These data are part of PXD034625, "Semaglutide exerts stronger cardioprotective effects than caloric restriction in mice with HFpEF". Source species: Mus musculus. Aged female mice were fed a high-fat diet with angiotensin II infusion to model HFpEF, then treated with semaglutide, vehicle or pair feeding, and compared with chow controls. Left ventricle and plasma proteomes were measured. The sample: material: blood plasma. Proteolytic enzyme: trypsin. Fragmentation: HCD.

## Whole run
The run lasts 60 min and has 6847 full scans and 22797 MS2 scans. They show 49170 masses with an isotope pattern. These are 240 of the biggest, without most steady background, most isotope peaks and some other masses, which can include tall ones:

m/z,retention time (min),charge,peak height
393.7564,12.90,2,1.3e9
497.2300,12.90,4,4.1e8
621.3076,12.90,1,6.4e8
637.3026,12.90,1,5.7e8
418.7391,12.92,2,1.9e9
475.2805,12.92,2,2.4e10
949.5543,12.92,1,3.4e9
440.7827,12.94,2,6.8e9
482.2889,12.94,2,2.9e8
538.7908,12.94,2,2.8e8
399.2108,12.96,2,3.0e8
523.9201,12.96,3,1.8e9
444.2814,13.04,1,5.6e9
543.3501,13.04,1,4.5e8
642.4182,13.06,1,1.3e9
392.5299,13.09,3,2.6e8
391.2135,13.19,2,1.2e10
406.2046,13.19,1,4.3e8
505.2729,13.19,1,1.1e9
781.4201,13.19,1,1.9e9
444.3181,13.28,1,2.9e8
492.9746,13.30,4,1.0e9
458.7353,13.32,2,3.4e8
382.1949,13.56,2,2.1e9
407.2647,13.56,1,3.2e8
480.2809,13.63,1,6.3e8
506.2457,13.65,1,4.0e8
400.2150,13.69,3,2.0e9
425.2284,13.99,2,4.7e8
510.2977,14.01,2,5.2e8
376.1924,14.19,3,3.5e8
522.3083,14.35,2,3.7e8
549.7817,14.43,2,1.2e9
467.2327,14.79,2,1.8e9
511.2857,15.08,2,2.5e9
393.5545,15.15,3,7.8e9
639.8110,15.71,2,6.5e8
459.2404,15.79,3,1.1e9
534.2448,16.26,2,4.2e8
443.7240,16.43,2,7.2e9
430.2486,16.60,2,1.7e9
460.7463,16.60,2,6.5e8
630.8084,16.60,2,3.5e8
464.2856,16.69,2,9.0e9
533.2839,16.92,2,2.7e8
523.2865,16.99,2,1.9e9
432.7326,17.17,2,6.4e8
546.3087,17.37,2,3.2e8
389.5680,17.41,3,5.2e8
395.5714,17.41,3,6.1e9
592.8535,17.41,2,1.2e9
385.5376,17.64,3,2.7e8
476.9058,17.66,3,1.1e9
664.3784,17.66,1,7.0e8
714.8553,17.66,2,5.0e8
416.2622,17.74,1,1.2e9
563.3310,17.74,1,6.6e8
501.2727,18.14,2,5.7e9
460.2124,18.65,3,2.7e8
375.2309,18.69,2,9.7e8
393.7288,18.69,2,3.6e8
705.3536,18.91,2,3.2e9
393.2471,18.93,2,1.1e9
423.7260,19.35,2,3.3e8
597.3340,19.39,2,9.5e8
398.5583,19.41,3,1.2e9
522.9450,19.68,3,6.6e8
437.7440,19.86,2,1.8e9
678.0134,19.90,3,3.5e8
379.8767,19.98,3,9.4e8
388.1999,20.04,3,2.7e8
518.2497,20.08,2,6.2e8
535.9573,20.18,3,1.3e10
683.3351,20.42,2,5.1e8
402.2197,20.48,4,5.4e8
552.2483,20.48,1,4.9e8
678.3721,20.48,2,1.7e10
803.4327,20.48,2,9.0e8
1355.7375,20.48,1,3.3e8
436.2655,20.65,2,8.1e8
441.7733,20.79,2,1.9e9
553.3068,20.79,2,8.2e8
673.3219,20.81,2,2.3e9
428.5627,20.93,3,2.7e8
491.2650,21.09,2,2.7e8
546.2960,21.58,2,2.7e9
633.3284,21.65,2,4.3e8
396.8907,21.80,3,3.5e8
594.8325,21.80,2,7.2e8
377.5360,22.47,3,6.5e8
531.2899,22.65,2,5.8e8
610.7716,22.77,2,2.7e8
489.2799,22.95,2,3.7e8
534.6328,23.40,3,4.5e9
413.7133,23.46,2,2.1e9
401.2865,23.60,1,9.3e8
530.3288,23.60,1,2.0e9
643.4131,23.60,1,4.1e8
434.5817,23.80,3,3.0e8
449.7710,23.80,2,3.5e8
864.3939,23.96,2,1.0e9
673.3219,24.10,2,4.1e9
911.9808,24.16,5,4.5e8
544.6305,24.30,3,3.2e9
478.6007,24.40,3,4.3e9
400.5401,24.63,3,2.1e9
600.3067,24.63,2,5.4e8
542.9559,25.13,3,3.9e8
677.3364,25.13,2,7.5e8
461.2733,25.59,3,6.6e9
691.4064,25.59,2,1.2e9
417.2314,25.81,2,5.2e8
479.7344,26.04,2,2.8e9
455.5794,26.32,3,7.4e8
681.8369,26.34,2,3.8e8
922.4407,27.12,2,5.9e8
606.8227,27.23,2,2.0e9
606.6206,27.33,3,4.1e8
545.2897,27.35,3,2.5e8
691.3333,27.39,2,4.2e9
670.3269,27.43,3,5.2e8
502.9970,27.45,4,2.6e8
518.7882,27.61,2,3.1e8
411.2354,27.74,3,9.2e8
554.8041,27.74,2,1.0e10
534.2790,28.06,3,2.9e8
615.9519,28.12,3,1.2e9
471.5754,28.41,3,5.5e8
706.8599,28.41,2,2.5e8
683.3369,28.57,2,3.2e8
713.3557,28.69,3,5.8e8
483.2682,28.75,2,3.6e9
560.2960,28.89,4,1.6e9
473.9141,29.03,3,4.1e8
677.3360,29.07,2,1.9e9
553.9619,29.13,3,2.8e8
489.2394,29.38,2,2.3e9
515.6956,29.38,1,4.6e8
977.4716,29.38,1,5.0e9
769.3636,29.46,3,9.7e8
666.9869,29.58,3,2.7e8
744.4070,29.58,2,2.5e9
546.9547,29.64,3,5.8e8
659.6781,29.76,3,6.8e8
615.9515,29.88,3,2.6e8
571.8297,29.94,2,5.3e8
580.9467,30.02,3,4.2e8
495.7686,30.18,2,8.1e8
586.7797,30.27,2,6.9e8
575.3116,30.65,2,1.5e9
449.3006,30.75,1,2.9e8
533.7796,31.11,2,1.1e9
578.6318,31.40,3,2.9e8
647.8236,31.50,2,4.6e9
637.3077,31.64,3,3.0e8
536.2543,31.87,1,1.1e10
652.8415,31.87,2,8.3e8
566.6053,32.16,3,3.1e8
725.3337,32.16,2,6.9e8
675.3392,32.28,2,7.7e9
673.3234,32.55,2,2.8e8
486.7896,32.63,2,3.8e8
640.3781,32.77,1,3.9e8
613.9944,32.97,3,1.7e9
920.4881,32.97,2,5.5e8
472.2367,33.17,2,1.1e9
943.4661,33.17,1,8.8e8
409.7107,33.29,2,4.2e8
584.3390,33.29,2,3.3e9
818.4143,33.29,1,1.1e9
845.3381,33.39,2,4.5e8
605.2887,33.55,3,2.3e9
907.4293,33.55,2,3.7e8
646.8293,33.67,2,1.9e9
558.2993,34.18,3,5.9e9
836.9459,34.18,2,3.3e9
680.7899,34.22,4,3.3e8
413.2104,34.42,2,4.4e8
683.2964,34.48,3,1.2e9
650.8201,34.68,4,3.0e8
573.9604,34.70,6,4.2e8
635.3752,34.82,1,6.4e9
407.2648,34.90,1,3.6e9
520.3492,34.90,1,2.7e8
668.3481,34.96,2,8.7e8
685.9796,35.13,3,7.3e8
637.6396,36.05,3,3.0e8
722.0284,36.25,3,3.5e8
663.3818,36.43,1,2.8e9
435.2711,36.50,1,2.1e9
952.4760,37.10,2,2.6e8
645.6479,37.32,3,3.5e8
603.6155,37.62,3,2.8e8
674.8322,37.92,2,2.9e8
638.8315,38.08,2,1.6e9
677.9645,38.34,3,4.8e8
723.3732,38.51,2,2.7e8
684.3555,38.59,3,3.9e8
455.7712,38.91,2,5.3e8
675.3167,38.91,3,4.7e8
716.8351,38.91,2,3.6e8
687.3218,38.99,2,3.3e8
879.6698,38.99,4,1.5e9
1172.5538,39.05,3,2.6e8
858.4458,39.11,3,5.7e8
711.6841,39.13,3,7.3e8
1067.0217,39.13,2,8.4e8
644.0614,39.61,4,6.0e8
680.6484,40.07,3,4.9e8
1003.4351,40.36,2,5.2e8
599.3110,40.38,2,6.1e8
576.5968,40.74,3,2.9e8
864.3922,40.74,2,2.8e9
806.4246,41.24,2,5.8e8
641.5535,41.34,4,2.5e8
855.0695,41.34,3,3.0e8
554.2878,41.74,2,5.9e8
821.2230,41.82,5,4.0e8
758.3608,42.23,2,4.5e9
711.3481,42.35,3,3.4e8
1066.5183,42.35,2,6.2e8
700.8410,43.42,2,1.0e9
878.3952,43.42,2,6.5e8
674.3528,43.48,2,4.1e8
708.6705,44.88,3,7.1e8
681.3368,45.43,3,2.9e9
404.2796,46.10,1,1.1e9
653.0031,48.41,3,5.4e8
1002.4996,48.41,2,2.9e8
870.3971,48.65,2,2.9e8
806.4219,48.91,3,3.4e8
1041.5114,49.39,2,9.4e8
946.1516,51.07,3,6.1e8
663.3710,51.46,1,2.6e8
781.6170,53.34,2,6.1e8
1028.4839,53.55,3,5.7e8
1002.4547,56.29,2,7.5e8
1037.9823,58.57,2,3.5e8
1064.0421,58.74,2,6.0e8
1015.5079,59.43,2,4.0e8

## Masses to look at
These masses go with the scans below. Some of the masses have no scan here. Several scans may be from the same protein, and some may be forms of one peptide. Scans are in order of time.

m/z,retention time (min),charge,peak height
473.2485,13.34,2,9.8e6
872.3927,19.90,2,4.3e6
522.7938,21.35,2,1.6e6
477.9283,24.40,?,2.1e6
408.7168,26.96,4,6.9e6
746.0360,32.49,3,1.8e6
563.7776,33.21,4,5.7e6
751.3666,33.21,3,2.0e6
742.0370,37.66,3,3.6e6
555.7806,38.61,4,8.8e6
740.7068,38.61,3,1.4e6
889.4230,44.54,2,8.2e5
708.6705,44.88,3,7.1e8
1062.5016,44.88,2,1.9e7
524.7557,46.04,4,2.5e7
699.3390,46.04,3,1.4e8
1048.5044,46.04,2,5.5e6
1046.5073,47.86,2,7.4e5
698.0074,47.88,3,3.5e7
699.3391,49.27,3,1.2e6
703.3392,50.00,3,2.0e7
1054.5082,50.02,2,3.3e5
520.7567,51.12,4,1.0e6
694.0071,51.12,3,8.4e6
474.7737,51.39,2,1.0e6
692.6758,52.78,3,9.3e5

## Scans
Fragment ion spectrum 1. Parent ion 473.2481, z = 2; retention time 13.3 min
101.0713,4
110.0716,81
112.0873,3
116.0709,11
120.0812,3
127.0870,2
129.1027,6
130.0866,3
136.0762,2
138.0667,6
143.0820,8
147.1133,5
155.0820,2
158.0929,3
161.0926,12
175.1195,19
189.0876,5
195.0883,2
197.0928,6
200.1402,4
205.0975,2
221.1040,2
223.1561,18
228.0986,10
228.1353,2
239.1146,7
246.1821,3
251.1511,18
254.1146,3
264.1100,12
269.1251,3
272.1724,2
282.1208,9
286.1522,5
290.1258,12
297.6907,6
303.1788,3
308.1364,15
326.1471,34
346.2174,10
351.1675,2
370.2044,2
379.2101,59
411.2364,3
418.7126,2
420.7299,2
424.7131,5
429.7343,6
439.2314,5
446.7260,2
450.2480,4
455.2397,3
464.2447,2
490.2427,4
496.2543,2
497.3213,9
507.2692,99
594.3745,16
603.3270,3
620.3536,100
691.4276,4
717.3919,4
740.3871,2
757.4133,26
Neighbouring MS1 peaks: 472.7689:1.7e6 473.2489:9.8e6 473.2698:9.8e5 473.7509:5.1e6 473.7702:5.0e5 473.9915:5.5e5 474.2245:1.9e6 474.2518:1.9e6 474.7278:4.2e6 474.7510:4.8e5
Assigned peaks: 175.1195: y1; 303.1788: y2; 450.2480: y3; 507.2692: y4; 620.3536: y5; 757.4133: y6; 379.2101: y6++; 429.7343: y7++; 189.0876: b2; 326.1471: b3; 439.2314: b4; 496.2543: b5; 158.0929: y1-NH3; 286.1522: y2-NH3; 490.2427: y4-NH3; 603.3270: y5-NH3; 740.3871: y6-NH3; 420.7299: y7-H2O++; 308.1364: b3-H2O; 161.0926: a2; 411.2364: a4; 464.2447: precursor-H2O++; 205.0975: GF internal; 221.1040: TH-H2O internal; 223.1561: HL-CO internal; 239.1146: TH internal; 251.1511: HL internal; 455.2397: HLGF internal; 101.0713: imm(Q); 110.0716: imm(H); 112.0873: imm(R-NH3); 120.0812: imm(F)
Proposed peptide: STHLGFQR (very high, 99%)

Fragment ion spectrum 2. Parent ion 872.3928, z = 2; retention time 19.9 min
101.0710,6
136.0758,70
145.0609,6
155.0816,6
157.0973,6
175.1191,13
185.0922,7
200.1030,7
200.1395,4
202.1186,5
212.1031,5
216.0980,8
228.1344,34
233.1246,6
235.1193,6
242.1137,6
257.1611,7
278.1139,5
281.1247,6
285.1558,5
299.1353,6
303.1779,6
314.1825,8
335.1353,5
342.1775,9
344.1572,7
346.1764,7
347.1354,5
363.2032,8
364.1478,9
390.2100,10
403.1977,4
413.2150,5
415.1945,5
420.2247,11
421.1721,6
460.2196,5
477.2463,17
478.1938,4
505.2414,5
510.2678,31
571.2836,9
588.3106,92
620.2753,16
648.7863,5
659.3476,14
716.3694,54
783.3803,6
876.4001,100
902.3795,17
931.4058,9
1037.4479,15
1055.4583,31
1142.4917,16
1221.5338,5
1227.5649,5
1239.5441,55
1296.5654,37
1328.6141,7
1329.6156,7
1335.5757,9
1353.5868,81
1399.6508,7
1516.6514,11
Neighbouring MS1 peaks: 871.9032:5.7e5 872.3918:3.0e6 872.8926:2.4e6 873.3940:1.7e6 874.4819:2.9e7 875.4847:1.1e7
Assigned peaks: -
Proposed peptide: not identified

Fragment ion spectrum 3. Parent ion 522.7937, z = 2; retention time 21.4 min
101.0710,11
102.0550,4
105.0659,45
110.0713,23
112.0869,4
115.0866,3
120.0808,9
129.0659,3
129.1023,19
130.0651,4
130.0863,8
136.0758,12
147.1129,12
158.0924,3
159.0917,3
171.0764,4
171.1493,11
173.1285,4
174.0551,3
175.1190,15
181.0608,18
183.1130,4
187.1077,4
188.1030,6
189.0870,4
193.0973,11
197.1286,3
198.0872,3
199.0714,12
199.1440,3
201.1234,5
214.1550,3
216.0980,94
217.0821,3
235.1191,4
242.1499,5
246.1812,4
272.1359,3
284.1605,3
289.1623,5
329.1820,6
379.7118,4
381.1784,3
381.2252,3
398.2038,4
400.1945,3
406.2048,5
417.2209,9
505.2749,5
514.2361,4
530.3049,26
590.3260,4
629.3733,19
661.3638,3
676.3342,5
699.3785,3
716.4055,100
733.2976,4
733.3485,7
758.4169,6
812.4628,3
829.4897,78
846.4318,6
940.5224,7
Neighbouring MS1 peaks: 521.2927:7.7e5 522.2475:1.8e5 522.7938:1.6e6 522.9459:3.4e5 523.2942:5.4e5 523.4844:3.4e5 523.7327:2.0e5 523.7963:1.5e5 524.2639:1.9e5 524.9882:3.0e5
Assigned peaks: 175.1190: y1; 289.1623: y2; 417.2209: y3; 530.3049: y4; 629.3733: y5; 716.4055: y6; 829.4897: y7; 216.0980: b2; 329.1820: b3; 158.0924: y1-NH3; 272.1359: y2-NH3; 400.1945: y3-NH3; 699.3785: y6-NH3; 812.4628: y7-NH3; 940.5224: y8-NH3; 198.0872: b2-H2O; 199.0714: b2-NH3; 398.2038: b4-H2O; 188.1030: a2; 173.1285: IS-CO internal; 183.1130: IS-H2O internal; 187.1077: SV internal; 201.1234: IS internal; 214.1550: QI-CO internal; 242.1499: QI internal; 101.0710: imm(Q); 112.0869: imm(R-NH3)
Proposed peptide: SQISVLQNR (very high, 99%)

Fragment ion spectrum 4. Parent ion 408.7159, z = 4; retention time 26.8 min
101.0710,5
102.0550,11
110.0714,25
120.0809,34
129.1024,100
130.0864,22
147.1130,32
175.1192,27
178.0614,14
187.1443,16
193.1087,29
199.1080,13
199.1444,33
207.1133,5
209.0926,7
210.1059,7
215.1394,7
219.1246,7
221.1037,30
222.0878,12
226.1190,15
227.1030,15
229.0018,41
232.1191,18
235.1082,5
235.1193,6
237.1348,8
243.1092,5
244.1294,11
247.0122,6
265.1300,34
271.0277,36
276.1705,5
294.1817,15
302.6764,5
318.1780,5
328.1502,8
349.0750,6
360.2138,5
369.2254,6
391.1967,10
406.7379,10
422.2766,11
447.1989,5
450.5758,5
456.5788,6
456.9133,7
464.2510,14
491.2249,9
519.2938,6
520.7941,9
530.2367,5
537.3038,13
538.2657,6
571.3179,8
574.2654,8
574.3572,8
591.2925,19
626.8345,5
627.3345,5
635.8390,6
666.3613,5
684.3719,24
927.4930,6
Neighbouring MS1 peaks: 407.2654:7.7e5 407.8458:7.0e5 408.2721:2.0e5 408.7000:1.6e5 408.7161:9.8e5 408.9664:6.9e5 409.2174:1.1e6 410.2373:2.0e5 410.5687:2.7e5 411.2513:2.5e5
Assigned peaks: 147.1130: y1; 294.1817: y2; 422.2766: y3; 537.3038: y4; 684.3719: y5; 406.7379: y6++; 927.4930: y7; 464.2510: y7++; 520.7941: y8++; 571.3179: y9++; 635.8390: y10++; 456.5788: y11+++; 265.1300: b2; 491.2249: b4; 129.1024: y1-H2O; 130.0864: y1-NH3; 276.1705: y2-H2O; 519.2938: y4-H2O; 666.3613: y5-H2O; 626.8345: y10-H2O++; 574.2654: b5-H2O; 237.1348: a2; 328.1502: PET internal; 391.1967: DKF internal; 538.2657: FDKF internal; 102.0550: imm(E); 110.0714: imm(H); 120.0809: imm(F); 456.9133: y11+++ M+1; 627.3345: y10-H2O++ M+1
Proposed peptide: [Delta:H(2)C(2)]-THPETLDKFDKFK (moderate, 80%)

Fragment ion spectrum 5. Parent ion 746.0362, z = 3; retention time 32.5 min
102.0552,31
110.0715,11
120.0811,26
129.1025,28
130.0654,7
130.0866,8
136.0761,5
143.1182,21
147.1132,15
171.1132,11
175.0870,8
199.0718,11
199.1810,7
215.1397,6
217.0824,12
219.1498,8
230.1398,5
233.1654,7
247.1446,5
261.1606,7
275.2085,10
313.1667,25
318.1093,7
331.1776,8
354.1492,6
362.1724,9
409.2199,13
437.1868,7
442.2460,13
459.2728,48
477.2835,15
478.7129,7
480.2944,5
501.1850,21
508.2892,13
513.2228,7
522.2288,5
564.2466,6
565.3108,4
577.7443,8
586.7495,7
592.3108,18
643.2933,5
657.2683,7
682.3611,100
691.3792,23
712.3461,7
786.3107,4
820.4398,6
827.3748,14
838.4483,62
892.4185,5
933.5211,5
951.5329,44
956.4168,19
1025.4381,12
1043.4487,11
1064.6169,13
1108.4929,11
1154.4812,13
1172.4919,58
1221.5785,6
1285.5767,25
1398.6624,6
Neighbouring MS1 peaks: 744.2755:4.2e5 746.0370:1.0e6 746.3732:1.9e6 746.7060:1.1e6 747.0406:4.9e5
Assigned peaks: -
Proposed peptide: not identified

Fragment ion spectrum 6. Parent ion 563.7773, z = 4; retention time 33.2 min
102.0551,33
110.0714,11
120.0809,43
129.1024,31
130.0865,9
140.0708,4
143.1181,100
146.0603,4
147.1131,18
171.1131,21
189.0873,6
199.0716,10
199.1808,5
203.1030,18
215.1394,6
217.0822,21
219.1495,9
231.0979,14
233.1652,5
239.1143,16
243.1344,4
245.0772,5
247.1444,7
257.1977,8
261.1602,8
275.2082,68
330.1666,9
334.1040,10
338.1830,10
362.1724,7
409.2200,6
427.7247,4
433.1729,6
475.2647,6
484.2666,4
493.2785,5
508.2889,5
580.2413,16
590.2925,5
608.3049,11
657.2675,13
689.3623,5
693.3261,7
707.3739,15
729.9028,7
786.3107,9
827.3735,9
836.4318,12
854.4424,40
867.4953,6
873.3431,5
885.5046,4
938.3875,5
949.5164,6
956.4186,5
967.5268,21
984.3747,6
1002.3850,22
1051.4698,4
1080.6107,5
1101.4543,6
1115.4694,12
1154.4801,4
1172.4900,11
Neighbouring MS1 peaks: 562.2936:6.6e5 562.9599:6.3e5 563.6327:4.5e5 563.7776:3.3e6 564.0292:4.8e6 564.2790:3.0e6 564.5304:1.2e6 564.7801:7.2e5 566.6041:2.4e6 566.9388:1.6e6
Assigned peaks: 147.1131: y1; 275.2082: y2; 493.2785: y3; 247.1444: y3++; 608.3049: y4; 707.3739: y5; 854.4424: y6; 427.7247: y6++; 967.5268: y7; 484.2666: y7++; 1080.6107: y8; 171.1131: b2; 409.2200: b4; 508.2889: b5; 827.3735: b8; 956.4186: b9; 1172.4900: b11; 129.1024: y1-H2O; 130.0865: y1-NH3; 257.1977: y2-H2O; 590.2925: y4-H2O; 689.3623: y5-H2O; 836.4318: y6-H2O; 949.5164: y7-H2O; 475.2647: y7-H2O++; 1154.4801: b11-H2O; 143.1181: a2; 189.0873: ES-CO internal; 199.0716: ES-H2O internal; 215.1394: EI-CO internal; 217.0822: ES internal; 233.1652: IF-CO internal; 239.1143: TH internal; 243.1344: EI internal; 245.0772: DE internal; 261.1602: IF internal; 330.1666: SEI internal; 334.1040: DW[Dioxidation] internal; 338.1830: VTH internal; 362.1724: FVD internal; 433.1729: VDW[Dioxidation] internal; 580.2413: FVDW[Dioxidation] internal; 102.0551: imm(E); 110.0714: imm(H); 120.0809: imm(F)
Proposed peptide: AVTHVGM[Oxidation]DESEIIFVDW[Dioxidation]KK (high, 90%)

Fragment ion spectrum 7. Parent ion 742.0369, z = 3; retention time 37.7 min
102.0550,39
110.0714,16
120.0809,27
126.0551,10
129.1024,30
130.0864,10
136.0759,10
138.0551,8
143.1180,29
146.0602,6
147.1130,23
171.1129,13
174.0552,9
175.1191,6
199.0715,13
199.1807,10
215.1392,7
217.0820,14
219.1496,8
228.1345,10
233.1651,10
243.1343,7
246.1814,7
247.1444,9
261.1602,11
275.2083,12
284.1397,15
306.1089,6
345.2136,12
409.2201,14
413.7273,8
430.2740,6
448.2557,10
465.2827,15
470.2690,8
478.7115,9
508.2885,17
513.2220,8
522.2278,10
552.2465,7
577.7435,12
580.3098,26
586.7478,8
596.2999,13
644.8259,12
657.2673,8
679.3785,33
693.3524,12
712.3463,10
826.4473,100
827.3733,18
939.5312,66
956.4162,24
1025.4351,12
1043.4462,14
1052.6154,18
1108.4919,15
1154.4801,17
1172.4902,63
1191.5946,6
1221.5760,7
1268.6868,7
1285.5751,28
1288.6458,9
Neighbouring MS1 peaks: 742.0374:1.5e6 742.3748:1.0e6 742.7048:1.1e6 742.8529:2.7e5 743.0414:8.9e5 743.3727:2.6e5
Against scan 6, the neutral mass is about 27.99 Da lighter. The peaks in common include that scan's b2, b4, b5, b8, b9, b11, y1 and y2. Moved by the same mass, divided by the ion's charge: scan 6's y3 to 465.2827, y4 to 580.3098, y5 to 679.3785, y6 to 826.4473, y6++ to 413.7273.
Assigned peaks: 147.1130: y1; 275.2083: y2; 465.2827: y3; 580.3098: y4; 679.3785: y5; 826.4473: y6; 413.7273: y6++; 939.5312: y7; 470.2690: y7++; 1052.6154: y8; 1268.6868: y10; 171.1129: b2; 409.2201: b4; 508.2885: b5; 712.3463: b7; 827.3733: b8; 956.4162: b9; 478.7115: b9++; 1043.4462: b10; 522.2278: b10++; 1172.4902: b11; 586.7478: b11++; 1285.5751: b12; 129.1024: y1-H2O; 130.0864: y1-NH3; 448.2557: y3-NH3; 1025.4351: b10-H2O; 513.2220: b10-H2O++; 1108.4919: b11-CH4SO; 1154.4801: b11-H2O; 577.7435: b11-H2O++; 1221.5760: b12-CH4SO; 143.1180: a2; 199.0715: ES-H2O internal; 215.1392: EI-CO internal; 217.0820: ES internal; 219.1496: FV-CO internal; 233.1651: IF-CO internal; 243.1343: EI internal; 247.1444: FV internal; 261.1602: IF internal; 306.1089: DW[Trp->Kynurenin] internal; 552.2465: FVDW[Trp->Kynurenin] internal; 102.0550: imm(E); 110.0714: imm(H); 120.0809: imm(F)
Proposed peptide: AVTHVGM[Oxidation]DESEIIFVDW[Trp->Kynurenin]KK (low, 55%)

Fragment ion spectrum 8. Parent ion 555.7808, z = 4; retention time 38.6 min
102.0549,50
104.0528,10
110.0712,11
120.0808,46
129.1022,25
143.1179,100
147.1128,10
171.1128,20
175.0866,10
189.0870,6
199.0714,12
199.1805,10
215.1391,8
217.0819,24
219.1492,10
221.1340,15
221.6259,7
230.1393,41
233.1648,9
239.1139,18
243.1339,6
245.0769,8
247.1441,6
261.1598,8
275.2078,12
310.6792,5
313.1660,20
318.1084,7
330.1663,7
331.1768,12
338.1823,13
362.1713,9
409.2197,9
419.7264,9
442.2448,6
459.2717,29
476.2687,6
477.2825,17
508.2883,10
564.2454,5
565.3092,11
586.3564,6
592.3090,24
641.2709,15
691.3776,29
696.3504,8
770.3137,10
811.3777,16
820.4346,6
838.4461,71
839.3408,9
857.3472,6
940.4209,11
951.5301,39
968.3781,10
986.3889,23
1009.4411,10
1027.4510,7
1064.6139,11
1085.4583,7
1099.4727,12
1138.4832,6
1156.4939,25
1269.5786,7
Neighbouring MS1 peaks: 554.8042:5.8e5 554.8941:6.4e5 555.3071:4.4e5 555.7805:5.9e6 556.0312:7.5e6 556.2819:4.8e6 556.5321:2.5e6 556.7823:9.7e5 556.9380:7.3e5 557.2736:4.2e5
Compared with scan 6, the neutral mass is about 31.99 Da lighter. The peaks in common include scan 6's b2, b4, b5, y1 and y2.
Assigned peaks: 147.1128: y1; 275.2078: y2; 477.2825: y3; 592.3090: y4; 691.3776: y5; 838.4461: y6; 419.7264: y6++; 951.5301: y7; 476.2687: y7++; 1064.6139: y8; 171.1128: b2; 409.2197: b4; 508.2883: b5; 565.3092: b6; 696.3504: b7; 811.3777: b8; 940.4209: b9; 1027.4510: b10; 1156.4939: b11; 1269.5786: b12; 129.1022: y1-H2O; 459.2717: y3-H2O; 820.4346: y6-H2O; 1009.4411: b10-H2O; 1138.4832: b11-H2O; 143.1179: a2; 189.0870: ES-CO internal; 199.0714: ES-H2O internal; 215.1391: EI-CO internal; 217.0819: ES internal; 219.1492: FV-CO internal; 233.1648: IF-CO internal; 239.1139: TH internal; 243.1339: EI internal; 245.0769: DE internal; 247.1441: FV internal; 261.1598: IF internal; 318.1084: DW[Oxidation] internal; 330.1663: SEI internal; 331.1768: W[Oxidation]K internal; 338.1823: VTH internal; 362.1713: FVD internal; 564.2454: FVDW[Oxidation] internal; 102.0549: imm(E); 104.0528: imm(M); 110.0712: imm(H); 120.0808: imm(F)
Proposed peptide: AVTHVGMDESEIIFVDW[Oxidation]KK (high, 85%)

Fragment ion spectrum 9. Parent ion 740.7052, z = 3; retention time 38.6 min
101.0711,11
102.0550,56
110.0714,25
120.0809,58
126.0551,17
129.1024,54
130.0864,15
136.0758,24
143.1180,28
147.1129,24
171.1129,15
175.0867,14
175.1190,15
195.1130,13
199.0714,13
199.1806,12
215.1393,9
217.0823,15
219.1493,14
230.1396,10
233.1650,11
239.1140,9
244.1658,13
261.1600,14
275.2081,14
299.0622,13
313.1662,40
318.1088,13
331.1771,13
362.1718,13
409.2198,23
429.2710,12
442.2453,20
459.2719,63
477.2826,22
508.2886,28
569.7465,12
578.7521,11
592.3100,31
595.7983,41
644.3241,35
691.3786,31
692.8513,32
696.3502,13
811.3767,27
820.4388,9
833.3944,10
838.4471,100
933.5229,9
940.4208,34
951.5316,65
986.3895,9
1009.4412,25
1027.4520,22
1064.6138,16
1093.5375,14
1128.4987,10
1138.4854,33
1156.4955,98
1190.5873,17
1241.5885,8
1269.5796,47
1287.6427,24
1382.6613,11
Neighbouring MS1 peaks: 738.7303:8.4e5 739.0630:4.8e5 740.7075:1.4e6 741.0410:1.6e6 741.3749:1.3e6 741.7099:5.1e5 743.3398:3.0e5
Same neutral mass as scan 8, at another charge and at about the same time. Shared peaks include scan 8's y1, y2, y3, y4, y5, y6, y7 and y8.
Assigned peaks: 147.1129: y1; 275.2081: y2; 477.2826: y3; 592.3100: y4; 691.3786: y5; 838.4471: y6; 951.5316: y7; 1064.6138: y8; 171.1129: b2; 409.2198: b4; 508.2886: b5; 696.3502: b7; 811.3767: b8; 940.4208: b9; 1027.4520: b10; 1156.4955: b11; 578.7521: b11++; 1269.5796: b12; 1382.6613: b13; 129.1024: y1-H2O; 130.0864: y1-NH3; 459.2719: y3-H2O; 820.4388: y6-H2O; 933.5229: y7-H2O; 1009.4412: b10-H2O; 1138.4854: b11-H2O; 569.7465: b11-H2O++; 143.1180: a2; 244.1658: a3; 1128.4987: a11; 1241.5885: a12; 199.0714: ES-H2O internal; 217.0823: ES internal; 233.1650: IF-CO internal; 239.1140: TH internal; 261.1600: IF internal; 318.1088: DW[Oxidation] internal; 331.1771: W[Oxidation]K internal; 362.1718: FVD internal; 102.0550: imm(E); 110.0714: imm(H); 120.0809: imm(F)
Proposed peptide: AVTHVGMDESEIIFVDW[Oxidation]KK (moderate, 70%)

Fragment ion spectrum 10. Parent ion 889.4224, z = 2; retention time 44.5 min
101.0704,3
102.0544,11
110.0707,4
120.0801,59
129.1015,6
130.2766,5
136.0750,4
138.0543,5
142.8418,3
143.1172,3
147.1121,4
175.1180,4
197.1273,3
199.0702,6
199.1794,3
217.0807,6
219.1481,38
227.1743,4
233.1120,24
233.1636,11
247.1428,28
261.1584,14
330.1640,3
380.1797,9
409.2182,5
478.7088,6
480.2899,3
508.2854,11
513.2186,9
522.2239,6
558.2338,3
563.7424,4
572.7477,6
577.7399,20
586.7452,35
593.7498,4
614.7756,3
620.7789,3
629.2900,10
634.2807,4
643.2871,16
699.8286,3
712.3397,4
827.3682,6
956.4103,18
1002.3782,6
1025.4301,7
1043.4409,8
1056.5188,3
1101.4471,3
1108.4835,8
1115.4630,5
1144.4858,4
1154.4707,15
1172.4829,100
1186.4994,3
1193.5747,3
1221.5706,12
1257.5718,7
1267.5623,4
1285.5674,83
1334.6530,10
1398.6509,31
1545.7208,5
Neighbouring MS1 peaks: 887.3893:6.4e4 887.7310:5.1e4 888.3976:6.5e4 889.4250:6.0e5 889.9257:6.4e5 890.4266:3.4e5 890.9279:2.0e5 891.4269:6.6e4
Compared with scan 6, the neutral mass is about 474.25 Da lighter. Recurring here: scan 6's b4, b5, b8, b9 and b11.
Assigned peaks: 233.1120: y2; 380.1797: y3; 409.2182: b4; 508.2854: b5; 712.3397: b7; 827.3682: b8; 956.4103: b9; 478.7088: b9++; 1043.4409: b10; 522.2239: b10++; 1172.4829: b11; 586.7452: b11++; 1285.5674: b12; 643.2871: b12++; 1398.6509: b13; 699.8286: b13++; 1545.7208: b14; 1025.4301: b10-H2O; 513.2186: b10-H2O++; 1108.4835: b11-CH4SO; 1154.4707: b11-H2O; 577.7399: b11-H2O++; 1221.5706: b12-CH4SO; 1267.5623: b12-H2O; 634.2807: b12-H2O++; 1334.6530: b13-CH4SO; 143.1172: a2; 480.2899: a5; 1144.4858: a11; 1257.5718: a12; 199.0702: ES-H2O internal; 199.1794: II-CO internal; 217.0807: ES internal; 219.1481: FV-CO internal; 227.1743: II internal; 233.1636: IF-CO internal; 247.1428: FV internal; 261.1584: IF internal; 330.1640: SEI internal; 102.0544: imm(E); 110.0707: imm(H); 120.0801: imm(F)
Proposed peptide: AVTHVGM[Oxidation]DESEIIFVD (very high, 99%)

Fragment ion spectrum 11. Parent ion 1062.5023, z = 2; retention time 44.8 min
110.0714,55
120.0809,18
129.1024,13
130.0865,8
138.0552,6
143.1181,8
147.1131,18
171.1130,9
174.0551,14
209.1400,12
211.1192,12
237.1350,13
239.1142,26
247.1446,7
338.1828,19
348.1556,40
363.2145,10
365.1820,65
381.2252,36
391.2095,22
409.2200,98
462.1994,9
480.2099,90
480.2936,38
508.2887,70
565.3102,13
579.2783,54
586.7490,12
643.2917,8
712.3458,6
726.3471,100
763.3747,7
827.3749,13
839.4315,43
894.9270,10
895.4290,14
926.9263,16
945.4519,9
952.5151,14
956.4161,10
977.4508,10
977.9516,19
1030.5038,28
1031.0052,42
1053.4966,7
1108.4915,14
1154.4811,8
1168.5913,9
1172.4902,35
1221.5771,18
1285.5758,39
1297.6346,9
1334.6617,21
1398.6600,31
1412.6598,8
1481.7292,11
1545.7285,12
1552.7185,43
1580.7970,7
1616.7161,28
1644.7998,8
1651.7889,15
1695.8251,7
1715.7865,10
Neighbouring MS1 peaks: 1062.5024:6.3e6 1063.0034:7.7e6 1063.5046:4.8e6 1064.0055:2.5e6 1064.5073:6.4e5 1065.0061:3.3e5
Compared with scan 6, the neutral mass is about 128.09 Da lighter. Recurring here: that scan's b2, b4, b5, b8, b9, b11 and y1. Moved by the same mass: scan 6's y3 to 365.1820 (y2 here), y4 to 480.2099 (y3 here), y5 to 579.2783 (y4 here), y6 to 726.3471 (y5 here), y7 to 839.4315 (y6 here).
Assigned peaks: 147.1131: y1; 365.1820: y2; 480.2099: y3; 579.2783: y4; 726.3471: y5; 839.4315: y6; 952.5151: y7; 1168.5913: y9; 1297.6346: y10; 1412.6598: y11; 1616.7161: y13; 1715.7865: y14; 926.9263: y15++; 977.4508: y16++; 171.1130: b2; 409.2200: b4; 508.2887: b5; 565.3102: b6; 712.3458: b7; 827.3749: b8; 956.4161: b9; 1172.4902: b11; 586.7490: b11++; 1285.5758: b12; 643.2917: b12++; 1398.6600: b13; 1545.7285: b14; 1644.7998: b15; 129.1024: y1-H2O; 130.0865: y1-NH3; 348.1556: y2-NH3; 462.1994: y3-H2O; 1552.7185: y13-CH4SO; 1651.7889: y14-CH4SO; 894.9270: y15-CH4SO++; 945.4519: y16-CH4SO++; 391.2095: b4-H2O; 763.3747: b8-CH4SO; 1108.4915: b11-CH4SO; 1154.4811: b11-H2O; 1221.5771: b12-CH4SO; 1334.6617: b13-CH4SO; 1481.7292: b14-CH4SO; 1580.7970: b15-CH4SO; 1695.8251: b16-CH4SO; 143.1181: a2; 381.2252: a4; 480.2936: a5; 1030.5038: precursor-CH4SO++; 1053.4966: precursor-H2O++; 209.1400: HV-CO internal; 211.1192: TH-CO internal; 237.1350: HV internal; 239.1142: TH internal; 247.1446: FV internal; 338.1828: VTH internal; 110.0714: imm(H); 120.0809: imm(F); 895.4290: y15-CH4SO++ M+1; 977.9516: y16++ M+1; 1031.0052: precursor-CH4SO++ M+1
Proposed peptide: AVTHVGM[Oxidation]DESEIIFVDW[Dioxidation]K (high, 90%)

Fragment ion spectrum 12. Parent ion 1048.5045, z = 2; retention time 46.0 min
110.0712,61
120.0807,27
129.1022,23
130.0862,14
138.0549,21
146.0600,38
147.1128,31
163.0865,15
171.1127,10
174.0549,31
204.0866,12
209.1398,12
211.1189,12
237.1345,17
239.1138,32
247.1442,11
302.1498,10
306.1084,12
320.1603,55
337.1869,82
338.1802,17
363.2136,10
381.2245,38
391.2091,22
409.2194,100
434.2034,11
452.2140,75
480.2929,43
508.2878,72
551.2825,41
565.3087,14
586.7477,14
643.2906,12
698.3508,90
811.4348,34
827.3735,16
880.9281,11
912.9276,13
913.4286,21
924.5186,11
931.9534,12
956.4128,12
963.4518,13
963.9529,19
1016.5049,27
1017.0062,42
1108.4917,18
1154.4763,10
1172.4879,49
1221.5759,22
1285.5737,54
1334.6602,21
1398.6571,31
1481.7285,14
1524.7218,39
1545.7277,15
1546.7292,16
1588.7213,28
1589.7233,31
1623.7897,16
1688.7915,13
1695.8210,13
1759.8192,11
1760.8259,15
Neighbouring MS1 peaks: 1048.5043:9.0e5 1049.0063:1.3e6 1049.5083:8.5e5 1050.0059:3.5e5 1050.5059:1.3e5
Relative to scan 11, this peptide measures about 28.00 Da lighter. Shared peaks include scan 11's b9, b11, b11++, b12, b12++, b13, b14 and y1. Moved by the same mass: scan 11's y2 to 337.1869, y3 to 452.2140, y4 to 551.2825, y5 to 698.3508, y6 to 811.4348.
Assigned peaks: 147.1128: y1; 337.1869: y2; 452.2140: y3; 551.2825: y4; 698.3508: y5; 811.4348: y6; 924.5186: y7; 1588.7213: y13; 912.9276: y15++; 963.4518: y16++; 171.1127: b2; 409.2194: b4; 508.2878: b5; 565.3087: b6; 827.3735: b8; 956.4128: b9; 1172.4879: b11; 586.7477: b11++; 1285.5737: b12; 643.2906: b12++; 1398.6571: b13; 1545.7277: b14; 1759.8192: b16; 129.1022: y1-H2O; 130.0862: y1-NH3; 320.1603: y2-NH3; 434.2034: y3-H2O; 1524.7218: y13-CH4SO; 1623.7897: y14-CH4SO; 880.9281: y15-CH4SO++; 391.2091: b4-H2O; 1108.4917: b11-CH4SO; 1154.4763: b11-H2O; 1221.5759: b12-CH4SO; 1334.6602: b13-CH4SO; 1481.7285: b14-CH4SO; 1695.8210: b16-CH4SO; 381.2245: a4; 480.2929: a5; 1016.5049: precursor-CH4SO++; 209.1398: HV-CO internal; 211.1189: TH-CO internal; 237.1345: HV internal; 239.1138: TH internal; 247.1442: FV internal; 306.1084: DW[Trp->Kynurenin] internal; 338.1802: VTH internal; 110.0712: imm(H); 120.0807: imm(F); 913.4286: y15++ M+1; 963.9529: y16++ M+1; 1017.0062: precursor-CH4SO++ M+1; 1546.7292: b14 M+1; 1589.7233: y13 M+1; 1760.8259: b16 M+1
Proposed peptide: AVTHVGM[Oxidation]DESEIIFVDW[Trp->Kynurenin]K (high, 90%)

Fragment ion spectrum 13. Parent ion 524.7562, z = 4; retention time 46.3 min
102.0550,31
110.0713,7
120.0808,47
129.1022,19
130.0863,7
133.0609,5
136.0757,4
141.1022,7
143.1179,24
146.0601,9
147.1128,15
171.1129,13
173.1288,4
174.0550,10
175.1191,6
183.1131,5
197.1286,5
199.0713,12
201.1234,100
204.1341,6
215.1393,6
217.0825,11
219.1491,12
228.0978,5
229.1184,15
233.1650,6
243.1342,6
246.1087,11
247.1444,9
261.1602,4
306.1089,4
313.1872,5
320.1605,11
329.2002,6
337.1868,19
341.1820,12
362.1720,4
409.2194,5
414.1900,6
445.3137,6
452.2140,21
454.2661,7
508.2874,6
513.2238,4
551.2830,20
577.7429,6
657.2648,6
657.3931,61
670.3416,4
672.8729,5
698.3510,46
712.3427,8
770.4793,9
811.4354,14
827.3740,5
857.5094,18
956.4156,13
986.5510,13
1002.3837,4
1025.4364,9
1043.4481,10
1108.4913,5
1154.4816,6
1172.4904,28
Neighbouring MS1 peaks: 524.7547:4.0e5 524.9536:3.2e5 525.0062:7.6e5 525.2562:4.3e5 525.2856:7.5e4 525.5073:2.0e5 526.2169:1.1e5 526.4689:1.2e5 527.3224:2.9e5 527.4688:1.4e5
Same neutral mass as scan 12, at another charge and at about the same time. The peaks in common include that scan's b9, b11, y1, y2, y3, y4, y5 and y6.
Assigned peaks: 147.1128: y1; 337.1868: y2; 452.2140: y3; 551.2830: y4; 698.3510: y5; 811.4354: y6; 171.1129: b2; 409.2194: b4; 508.2874: b5; 712.3427: b7; 827.3740: b8; 414.1900: b8++; 956.4156: b9; 1043.4481: b10; 1172.4904: b11; 129.1022: y1-H2O; 130.0863: y1-NH3; 320.1605: y2-NH3; 1025.4364: b10-H2O; 513.2238: b10-H2O++; 1108.4913: b11-CH4SO; 1154.4816: b11-H2O; 577.7429: b11-H2O++; 143.1179: a2; 173.1288: VT-CO internal; 183.1131: VT-H2O internal; 199.0713: ES-H2O internal; 201.1234: VT internal; 215.1393: EI-CO internal; 217.0825: ES internal; 219.1491: FV-CO internal; 233.1650: IF-CO internal; 243.1342: EI internal; 247.1444: FV internal; 261.1602: IF internal; 306.1089: DW[Trp->Kynurenin] internal; 362.1720: FVD internal; 102.0550: imm(E); 110.0713: imm(H); 120.0808: imm(F)
Proposed peptide: AVTHVGM[Oxidation]DESEIIFVDW[Trp->Kynurenin]K (high, 90%)

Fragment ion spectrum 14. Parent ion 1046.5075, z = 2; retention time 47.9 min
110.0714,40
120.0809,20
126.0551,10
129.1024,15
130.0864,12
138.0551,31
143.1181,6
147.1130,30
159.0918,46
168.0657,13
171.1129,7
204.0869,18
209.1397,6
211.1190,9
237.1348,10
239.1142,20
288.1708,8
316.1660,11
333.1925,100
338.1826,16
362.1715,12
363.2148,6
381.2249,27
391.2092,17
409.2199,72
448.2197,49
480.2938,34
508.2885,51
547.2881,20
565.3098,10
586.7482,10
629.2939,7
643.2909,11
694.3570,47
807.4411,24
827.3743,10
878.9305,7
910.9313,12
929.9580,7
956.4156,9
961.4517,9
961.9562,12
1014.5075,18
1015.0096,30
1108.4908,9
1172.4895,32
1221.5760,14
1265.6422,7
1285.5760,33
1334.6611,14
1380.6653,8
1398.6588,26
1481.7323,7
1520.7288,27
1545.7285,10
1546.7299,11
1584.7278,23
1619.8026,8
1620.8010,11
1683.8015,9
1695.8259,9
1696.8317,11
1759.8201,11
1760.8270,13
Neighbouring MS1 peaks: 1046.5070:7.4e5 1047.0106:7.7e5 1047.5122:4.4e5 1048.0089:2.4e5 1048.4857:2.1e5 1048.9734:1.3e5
Compared with scan 12, this peptide measures about 3.99 Da lighter. The peaks in common include scan 12's b11, b11++, b12, b12++, b13, b14, b16 and y1. Shifted by that mass: scan 12's y2 to 333.1925, y3 to 448.2197, y4 to 547.2881, y5 to 694.3570, y6 to 807.4411.
Assigned peaks: 147.1130: y1; 333.1925: y2; 448.2197: y3; 547.2881: y4; 694.3570: y5; 807.4411: y6; 1265.6422: y10; 1380.6653: y11; 1584.7278: y13; 1683.8015: y14; 910.9313: y15++; 961.4517: y16++; 171.1129: b2; 409.2199: b4; 508.2885: b5; 565.3098: b6; 827.3743: b8; 956.4156: b9; 1172.4895: b11; 586.7482: b11++; 1285.5760: b12; 643.2909: b12++; 1398.6588: b13; 1545.7285: b14; 1759.8201: b16; 129.1024: y1-H2O; 130.0864: y1-NH3; 316.1660: y2-NH3; 1520.7288: y13-CH4SO; 1619.8026: y14-CH4SO; 878.9305: y15-CH4SO++; 391.2092: b4-H2O; 1108.4908: b11-CH4SO; 1221.5760: b12-CH4SO; 1334.6611: b13-CH4SO; 1481.7323: b14-CH4SO; 1695.8259: b16-CH4SO; 143.1181: a2; 381.2249: a4; 480.2938: a5; 1014.5075: precursor-CH4SO++; 209.1397: HV-CO internal; 211.1190: TH-CO internal; 237.1348: HV internal; 239.1142: TH internal; 338.1826: VTH internal; 362.1715: FVD internal; 110.0714: imm(H); 120.0809: imm(F); 159.0918: imm(W); 961.9562: y16++ M+1; 1015.0096: precursor-CH4SO++ M+1; 1546.7299: b14 M+1; 1620.8010: y14-CH4SO M+1; 1696.8317: b16-CH4SO M+1; 1760.8270: b16 M+1
Proposed peptide: AVTHVGM[Oxidation]DESEIIFVDWK (very high, 99%)

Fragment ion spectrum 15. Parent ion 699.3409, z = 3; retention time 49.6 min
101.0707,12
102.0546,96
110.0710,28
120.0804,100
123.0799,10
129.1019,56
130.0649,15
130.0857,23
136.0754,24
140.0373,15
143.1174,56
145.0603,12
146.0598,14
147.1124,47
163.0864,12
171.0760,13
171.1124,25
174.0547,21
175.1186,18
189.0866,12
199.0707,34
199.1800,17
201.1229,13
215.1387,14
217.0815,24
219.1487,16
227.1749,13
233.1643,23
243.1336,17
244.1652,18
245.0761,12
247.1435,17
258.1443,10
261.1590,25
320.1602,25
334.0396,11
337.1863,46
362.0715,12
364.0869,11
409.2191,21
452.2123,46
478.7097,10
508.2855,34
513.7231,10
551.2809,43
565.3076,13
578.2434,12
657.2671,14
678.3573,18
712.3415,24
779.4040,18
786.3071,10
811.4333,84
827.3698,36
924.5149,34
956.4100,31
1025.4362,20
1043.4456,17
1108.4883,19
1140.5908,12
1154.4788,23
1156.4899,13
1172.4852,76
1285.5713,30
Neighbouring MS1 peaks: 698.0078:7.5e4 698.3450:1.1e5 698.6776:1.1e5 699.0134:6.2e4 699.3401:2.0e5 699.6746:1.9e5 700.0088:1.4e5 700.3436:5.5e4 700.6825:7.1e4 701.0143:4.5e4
The same neutral mass as scan 13, at another charge, but 3 min later. Shared peaks include that scan's b9, b10, b11, y1, y2, y3, y4 and y6.
Assigned peaks: 147.1124: y1; 337.1863: y2; 452.2123: y3; 551.2809: y4; 811.4333: y6; 924.5149: y7; 1140.5908: y9; 171.1124: b2; 409.2191: b4; 508.2855: b5; 565.3076: b6; 712.3415: b7; 827.3698: b8; 956.4100: b9; 478.7097: b9++; 1043.4456: b10; 1172.4852: b11; 1285.5713: b12; 129.1019: y1-H2O; 130.0857: y1-NH3; 320.1602: y2-NH3; 1025.4362: b10-H2O; 1108.4883: b11-CH4SO; 1154.4788: b11-H2O; 143.1174: a2; 244.1652: a3; 189.0866: ES-CO internal; 199.0707: ES-H2O internal; 199.1800: II-CO internal; 201.1229: VT internal; 215.1387: EI-CO internal; 217.0815: ES internal; 219.1487: FV-CO internal; 227.1749: II internal; 233.1643: IF-CO internal; 243.1336: EI internal; 245.0761: DE internal; 247.1435: FV internal; 261.1590: IF internal; 102.0546: imm(E); 110.0710: imm(H); 120.0804: imm(F)
Proposed peptide: AVTHVGM[Oxidation]DESEIIFVDW[Trp->Kynurenin]K (high, 90%)

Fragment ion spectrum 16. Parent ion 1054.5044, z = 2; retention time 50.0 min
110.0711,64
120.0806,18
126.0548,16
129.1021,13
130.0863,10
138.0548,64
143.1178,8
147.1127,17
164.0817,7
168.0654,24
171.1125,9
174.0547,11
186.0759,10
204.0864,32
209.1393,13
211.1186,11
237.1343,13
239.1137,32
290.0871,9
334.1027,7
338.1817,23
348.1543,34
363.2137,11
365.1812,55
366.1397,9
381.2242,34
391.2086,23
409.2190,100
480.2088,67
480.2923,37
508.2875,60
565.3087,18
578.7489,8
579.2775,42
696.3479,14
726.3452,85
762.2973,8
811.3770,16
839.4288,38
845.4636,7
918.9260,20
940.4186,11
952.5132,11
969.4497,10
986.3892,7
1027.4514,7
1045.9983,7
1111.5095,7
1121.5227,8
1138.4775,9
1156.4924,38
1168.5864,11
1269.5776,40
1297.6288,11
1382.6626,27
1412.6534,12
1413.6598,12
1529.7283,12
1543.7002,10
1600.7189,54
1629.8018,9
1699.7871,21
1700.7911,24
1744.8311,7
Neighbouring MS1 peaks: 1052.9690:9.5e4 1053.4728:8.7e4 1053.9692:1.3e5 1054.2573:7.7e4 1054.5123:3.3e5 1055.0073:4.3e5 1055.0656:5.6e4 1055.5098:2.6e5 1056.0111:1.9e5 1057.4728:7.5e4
Relative to scan 11, this peptide measures about 16.00 Da lighter. The peaks in common include scan 11's y3, y4, y5, y6, y7, y9, y10 and y11. Moved by the same mass, divided by the ion's charge: scan 11's b7 to 696.3479, b8 to 811.3770, b9 to 940.4186, b11 to 1156.4924, b11++ to 578.7489.
Assigned peaks: 147.1127: y1; 365.1812: y2; 480.2088: y3; 579.2775: y4; 726.3452: y5; 839.4288: y6; 952.5132: y7; 1168.5864: y9; 1297.6288: y10; 1412.6534: y11; 1543.7002: y12; 1600.7189: y13; 1699.7871: y14; 918.9260: y15++; 969.4497: y16++; 171.1125: b2; 409.2190: b4; 508.2875: b5; 565.3087: b6; 696.3479: b7; 811.3770: b8; 940.4186: b9; 1027.4514: b10; 1156.4924: b11; 578.7489: b11++; 1269.5776: b12; 1382.6626: b13; 1529.7283: b14; 129.1021: y1-H2O; 130.0863: y1-NH3; 348.1543: y2-NH3; 391.2086: b4-H2O; 1138.4775: b11-H2O; 143.1178: a2; 381.2242: a4; 480.2923: a5; 1045.9983: precursor-NH3++; 209.1393: HV-CO internal; 211.1186: TH-CO internal; 237.1343: HV internal; 239.1137: TH internal; 334.1027: DW[Dioxidation] internal; 338.1817: VTH internal; 110.0711: imm(H); 120.0806: imm(F); 1413.6598: y11 M+1; 1700.7911: y14 M+1
Proposed peptide: AVTHVGMDESEIIFVDW[Dioxidation]K (high, 90%)

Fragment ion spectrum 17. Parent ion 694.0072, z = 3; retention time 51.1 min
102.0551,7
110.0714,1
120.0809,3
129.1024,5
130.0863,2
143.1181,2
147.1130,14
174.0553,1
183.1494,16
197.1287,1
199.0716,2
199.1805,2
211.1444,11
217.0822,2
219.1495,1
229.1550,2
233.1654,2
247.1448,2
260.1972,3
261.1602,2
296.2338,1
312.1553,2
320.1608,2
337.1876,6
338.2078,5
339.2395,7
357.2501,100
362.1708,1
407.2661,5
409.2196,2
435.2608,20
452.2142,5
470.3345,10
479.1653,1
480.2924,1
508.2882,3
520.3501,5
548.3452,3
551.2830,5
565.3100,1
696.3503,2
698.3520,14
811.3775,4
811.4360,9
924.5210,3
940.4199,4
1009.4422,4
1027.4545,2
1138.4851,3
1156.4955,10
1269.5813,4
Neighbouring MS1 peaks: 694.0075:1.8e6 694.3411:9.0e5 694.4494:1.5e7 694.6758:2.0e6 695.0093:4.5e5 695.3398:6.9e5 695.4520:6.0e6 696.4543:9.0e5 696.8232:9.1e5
Relative to scan 12, this peptide measures about 15.99 Da lighter. Shared peaks include that scan's b6, y1, y2, y3, y4, y5, y6 and y7. Moved by the same mass: scan 12's b8 to 811.3775, b9 to 940.4199, b11 to 1156.4955, b12 to 1269.5813.
Assigned peaks: 147.1130: y1; 337.1876: y2; 452.2142: y3; 551.2830: y4; 698.3520: y5; 811.4360: y6; 924.5210: y7; 409.2196: b4; 508.2882: b5; 565.3100: b6; 696.3503: b7; 811.3775: b8; 940.4199: b9; 1027.4545: b10; 1156.4955: b11; 1269.5813: b12; 129.1024: y1-H2O; 130.0863: y1-NH3; 320.1608: y2-NH3; 1009.4422: b10-H2O; 1138.4851: b11-H2O; 143.1181: a2; 480.2924: a5; 362.1708: FVD internal; 102.0551: imm(E); 110.0714: imm(H); 120.0809: imm(F)
Proposed peptide: AVTHVGMDESEIIFVDW[Trp->Kynurenin]K (high, 90%)

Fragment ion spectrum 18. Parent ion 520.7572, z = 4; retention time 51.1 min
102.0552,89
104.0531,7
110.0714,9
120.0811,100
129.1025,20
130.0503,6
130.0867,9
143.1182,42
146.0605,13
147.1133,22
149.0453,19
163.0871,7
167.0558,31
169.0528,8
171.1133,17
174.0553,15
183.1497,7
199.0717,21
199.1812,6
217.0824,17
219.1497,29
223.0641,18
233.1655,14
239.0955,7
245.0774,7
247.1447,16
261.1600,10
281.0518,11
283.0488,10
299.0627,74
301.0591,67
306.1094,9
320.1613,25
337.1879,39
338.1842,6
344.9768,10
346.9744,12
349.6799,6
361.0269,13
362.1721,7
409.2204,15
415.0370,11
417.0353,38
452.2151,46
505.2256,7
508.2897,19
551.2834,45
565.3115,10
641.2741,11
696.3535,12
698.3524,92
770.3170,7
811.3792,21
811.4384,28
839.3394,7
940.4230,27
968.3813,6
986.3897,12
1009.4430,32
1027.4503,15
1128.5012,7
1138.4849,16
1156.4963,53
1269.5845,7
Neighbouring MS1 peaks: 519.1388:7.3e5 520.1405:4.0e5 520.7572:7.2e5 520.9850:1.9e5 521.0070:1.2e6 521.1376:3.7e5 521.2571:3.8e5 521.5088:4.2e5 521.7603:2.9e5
Same neutral mass as scan 17, at another charge and at about the same time. Recurring here: scan 17's b11, b12, y1, y2, y3, y4, y5 and y6.
Assigned peaks: 147.1133: y1; 337.1879: y2; 452.2151: y3; 551.2834: y4; 698.3524: y5; 349.6799: y5++; 811.4384: y6; 171.1133: b2; 409.2204: b4; 508.2897: b5; 565.3115: b6; 696.3535: b7; 811.3792: b8; 940.4230: b9; 1027.4503: b10; 1156.4963: b11; 1269.5845: b12; 129.1025: y1-H2O; 130.0867: y1-NH3; 320.1613: y2-NH3; 1009.4430: b10-H2O; 505.2256: b10-H2O++; 1138.4849: b11-H2O; 143.1182: a2; 1128.5012: a11; 199.0717: ES-H2O internal; 217.0824: ES internal; 219.1497: FV-CO internal; 233.1655: IF-CO internal; 245.0774: DE internal; 247.1447: FV internal; 261.1600: IF internal; 306.1094: DW[Trp->Kynurenin] internal; 338.1842: VTH internal; 362.1721: FVD internal; 102.0552: imm(E); 104.0531: imm(M); 110.0714: imm(H); 120.0811: imm(F)
Proposed peptide: AVTHVGMDESEIIFVDW[Trp->Kynurenin]K (high, 90%)

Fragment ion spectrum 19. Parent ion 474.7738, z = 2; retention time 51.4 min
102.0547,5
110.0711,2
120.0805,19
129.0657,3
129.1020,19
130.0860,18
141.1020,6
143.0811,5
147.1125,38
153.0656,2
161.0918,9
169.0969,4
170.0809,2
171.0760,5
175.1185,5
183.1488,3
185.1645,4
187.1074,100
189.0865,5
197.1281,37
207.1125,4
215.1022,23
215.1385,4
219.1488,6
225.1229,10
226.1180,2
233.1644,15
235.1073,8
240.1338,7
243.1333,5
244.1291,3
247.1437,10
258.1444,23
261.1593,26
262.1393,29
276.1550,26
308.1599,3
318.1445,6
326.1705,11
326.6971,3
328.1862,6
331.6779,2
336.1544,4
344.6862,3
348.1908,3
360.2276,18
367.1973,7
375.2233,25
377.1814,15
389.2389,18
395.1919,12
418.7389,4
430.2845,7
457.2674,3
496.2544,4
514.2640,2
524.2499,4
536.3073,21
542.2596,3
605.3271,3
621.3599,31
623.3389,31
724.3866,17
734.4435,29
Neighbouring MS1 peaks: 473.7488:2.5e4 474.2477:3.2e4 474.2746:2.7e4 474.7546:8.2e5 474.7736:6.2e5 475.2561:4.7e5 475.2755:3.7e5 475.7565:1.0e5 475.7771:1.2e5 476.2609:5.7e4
Assigned peaks: 147.1125: y1; 262.1393: y2; 621.3599: y5; 734.4435: y6; 215.1022: b2; 328.1862: b3; 129.1020: y1-H2O; 130.0860: y1-NH3; 244.1291: y2-H2O; 187.1074: a2; 360.2276: IFV internal; 120.0805: imm(F)
Proposed peptide: [Acetyl]-ATLIFVDK (high, 90%)

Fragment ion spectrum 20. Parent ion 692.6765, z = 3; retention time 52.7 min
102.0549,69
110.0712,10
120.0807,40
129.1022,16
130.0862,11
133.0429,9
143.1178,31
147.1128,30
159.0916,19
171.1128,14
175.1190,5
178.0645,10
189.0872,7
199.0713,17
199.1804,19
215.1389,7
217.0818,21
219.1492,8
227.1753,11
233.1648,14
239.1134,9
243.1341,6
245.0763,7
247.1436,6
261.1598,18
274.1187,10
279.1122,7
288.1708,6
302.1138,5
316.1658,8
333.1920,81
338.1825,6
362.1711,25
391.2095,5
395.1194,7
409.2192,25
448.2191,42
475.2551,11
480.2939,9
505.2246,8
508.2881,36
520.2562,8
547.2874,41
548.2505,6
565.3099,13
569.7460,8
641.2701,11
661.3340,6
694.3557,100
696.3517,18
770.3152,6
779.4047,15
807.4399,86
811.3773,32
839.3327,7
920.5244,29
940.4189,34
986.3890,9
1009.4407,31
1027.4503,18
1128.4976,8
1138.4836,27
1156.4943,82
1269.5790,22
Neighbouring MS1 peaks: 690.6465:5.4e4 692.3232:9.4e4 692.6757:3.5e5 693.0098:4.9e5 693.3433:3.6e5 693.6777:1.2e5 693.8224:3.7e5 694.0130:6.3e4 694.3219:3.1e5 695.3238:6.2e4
Compared with scan 18, the neutral mass is about 3.99 Da lighter. The peaks in common include scan 18's b6, b7, b8, b9, b10, b11, b12 and y1. Shifted by that mass: scan 18's y2 to 333.1920, y3 to 448.2191, y4 to 547.2874, y5 to 694.3557, y6 to 807.4399.
Assigned peaks: 147.1128: y1; 333.1920: y2; 448.2191: y3; 547.2874: y4; 694.3557: y5; 807.4399: y6; 920.5244: y7; 171.1128: b2; 409.2192: b4; 508.2881: b5; 565.3099: b6; 696.3517: b7; 811.3773: b8; 940.4189: b9; 1027.4503: b10; 1156.4943: b11; 1269.5790: b12; 129.1022: y1-H2O; 130.0862: y1-NH3; 316.1658: y2-NH3; 391.2095: b4-H2O; 1009.4407: b10-H2O; 505.2246: b10-H2O++; 1138.4836: b11-H2O; 569.7460: b11-H2O++; 143.1178: a2; 480.2939: a5; 1128.4976: a11; 189.0872: ES-CO internal; 199.0713: ES-H2O internal; 199.1804: II-CO internal; 215.1389: EI-CO internal; 217.0818: ES internal; 219.1492: FV-CO internal; 227.1753: II internal; 233.1648: IF-CO internal; 239.1134: TH internal; 243.1341: EI internal; 245.0763: DE internal; 247.1436: FV internal; 261.1598: IF internal; 274.1187: DW-CO internal; 302.1138: DW internal; 338.1825: VTH internal; 362.1711: FVD internal; 475.2551: IFVD internal; 548.2505: FVDW internal; 102.0549: imm(E); 110.0712: imm(H); 120.0807: imm(F); 159.0916: imm(W)
Proposed peptide: AVTHVGMDESEIIFVDWK (very high, 99%)

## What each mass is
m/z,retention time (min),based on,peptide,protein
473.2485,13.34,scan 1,STHLGFQR,Orm1
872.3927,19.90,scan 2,unknown,-
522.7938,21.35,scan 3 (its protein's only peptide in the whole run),SQISVLQNR,Man2a2 (rests on one peptide)
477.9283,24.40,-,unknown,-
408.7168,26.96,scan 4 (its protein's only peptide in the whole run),[Delta:H(2)C(2)]-THPETLDKFDKFK (uncertain),"Mb, if the peptide is right (rests on one peptide)"
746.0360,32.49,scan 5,unknown,-
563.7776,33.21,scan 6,AVTHVGM[Oxidation]DESEIIFVDW[Dioxidation]KK,Orm1 (or a close relative)
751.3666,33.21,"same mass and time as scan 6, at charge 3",AVTHVGM[Oxidation]DESEIIFVDW[Dioxidation]KK,Orm1 (or a close relative)
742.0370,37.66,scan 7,AVTHVGM[Oxidation]DESEIIFVDW[Trp->Kynurenin]KK (uncertain),"Orm1 (or a close relative), if the peptide is right"
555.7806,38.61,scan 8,AVTHVGMDESEIIFVDW[Oxidation]KK,Orm1 (or a close relative)
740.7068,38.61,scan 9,AVTHVGMDESEIIFVDW[Oxidation]KK (uncertain),"Orm1 (or a close relative), if the peptide is right"
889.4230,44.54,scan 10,AVTHVGM[Oxidation]DESEIIFVD,Orm1 (or a close relative)
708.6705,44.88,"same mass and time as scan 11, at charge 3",AVTHVGM[Oxidation]DESEIIFVDW[Dioxidation]K,Orm1 (or a close relative)
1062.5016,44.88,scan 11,AVTHVGM[Oxidation]DESEIIFVDW[Dioxidation]K,Orm1 (or a close relative)
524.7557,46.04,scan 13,AVTHVGM[Oxidation]DESEIIFVDW[Trp->Kynurenin]K,Orm1 (or a close relative)
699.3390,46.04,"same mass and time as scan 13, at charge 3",AVTHVGM[Oxidation]DESEIIFVDW[Trp->Kynurenin]K,Orm1 (or a close relative)
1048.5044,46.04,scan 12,AVTHVGM[Oxidation]DESEIIFVDW[Trp->Kynurenin]K,Orm1 (or a close relative)
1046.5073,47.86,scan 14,AVTHVGM[Oxidation]DESEIIFVDWK,Orm1 (or a close relative)
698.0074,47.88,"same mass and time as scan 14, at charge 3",AVTHVGM[Oxidation]DESEIIFVDWK,Orm1 (or a close relative)
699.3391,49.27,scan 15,AVTHVGM[Oxidation]DESEIIFVDW[Trp->Kynurenin]K,Orm1 (or a close relative)
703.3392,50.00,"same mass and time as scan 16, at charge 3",AVTHVGMDESEIIFVDW[Dioxidation]K,Orm1 (or a close relative)
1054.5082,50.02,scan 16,AVTHVGMDESEIIFVDW[Dioxidation]K,Orm1 (or a close relative)
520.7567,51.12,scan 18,AVTHVGMDESEIIFVDW[Trp->Kynurenin]K,Orm1 (or a close relative)
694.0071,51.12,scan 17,AVTHVGMDESEIIFVDW[Trp->Kynurenin]K,Orm1 (or a close relative)
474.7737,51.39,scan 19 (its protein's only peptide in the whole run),[Acetyl]-ATLIFVDK,Pttg1 (rests on one peptide)
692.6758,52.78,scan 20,AVTHVGMDESEIIFVDWK,Orm1 (or a close relative)

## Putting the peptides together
- Scans 1, 6, 8, 10, 11, 12, 13, 14, 15, 16, 17, 18 and 20: 4 peptides of Alpha-1-acid glycoprotein 1 (Orm1, Q60590). These scans cover residues 95-102 and 163-181 of its 207 residues. 3 of the peptides could also come from a close relative. Scans 7 and 9 may belong here too.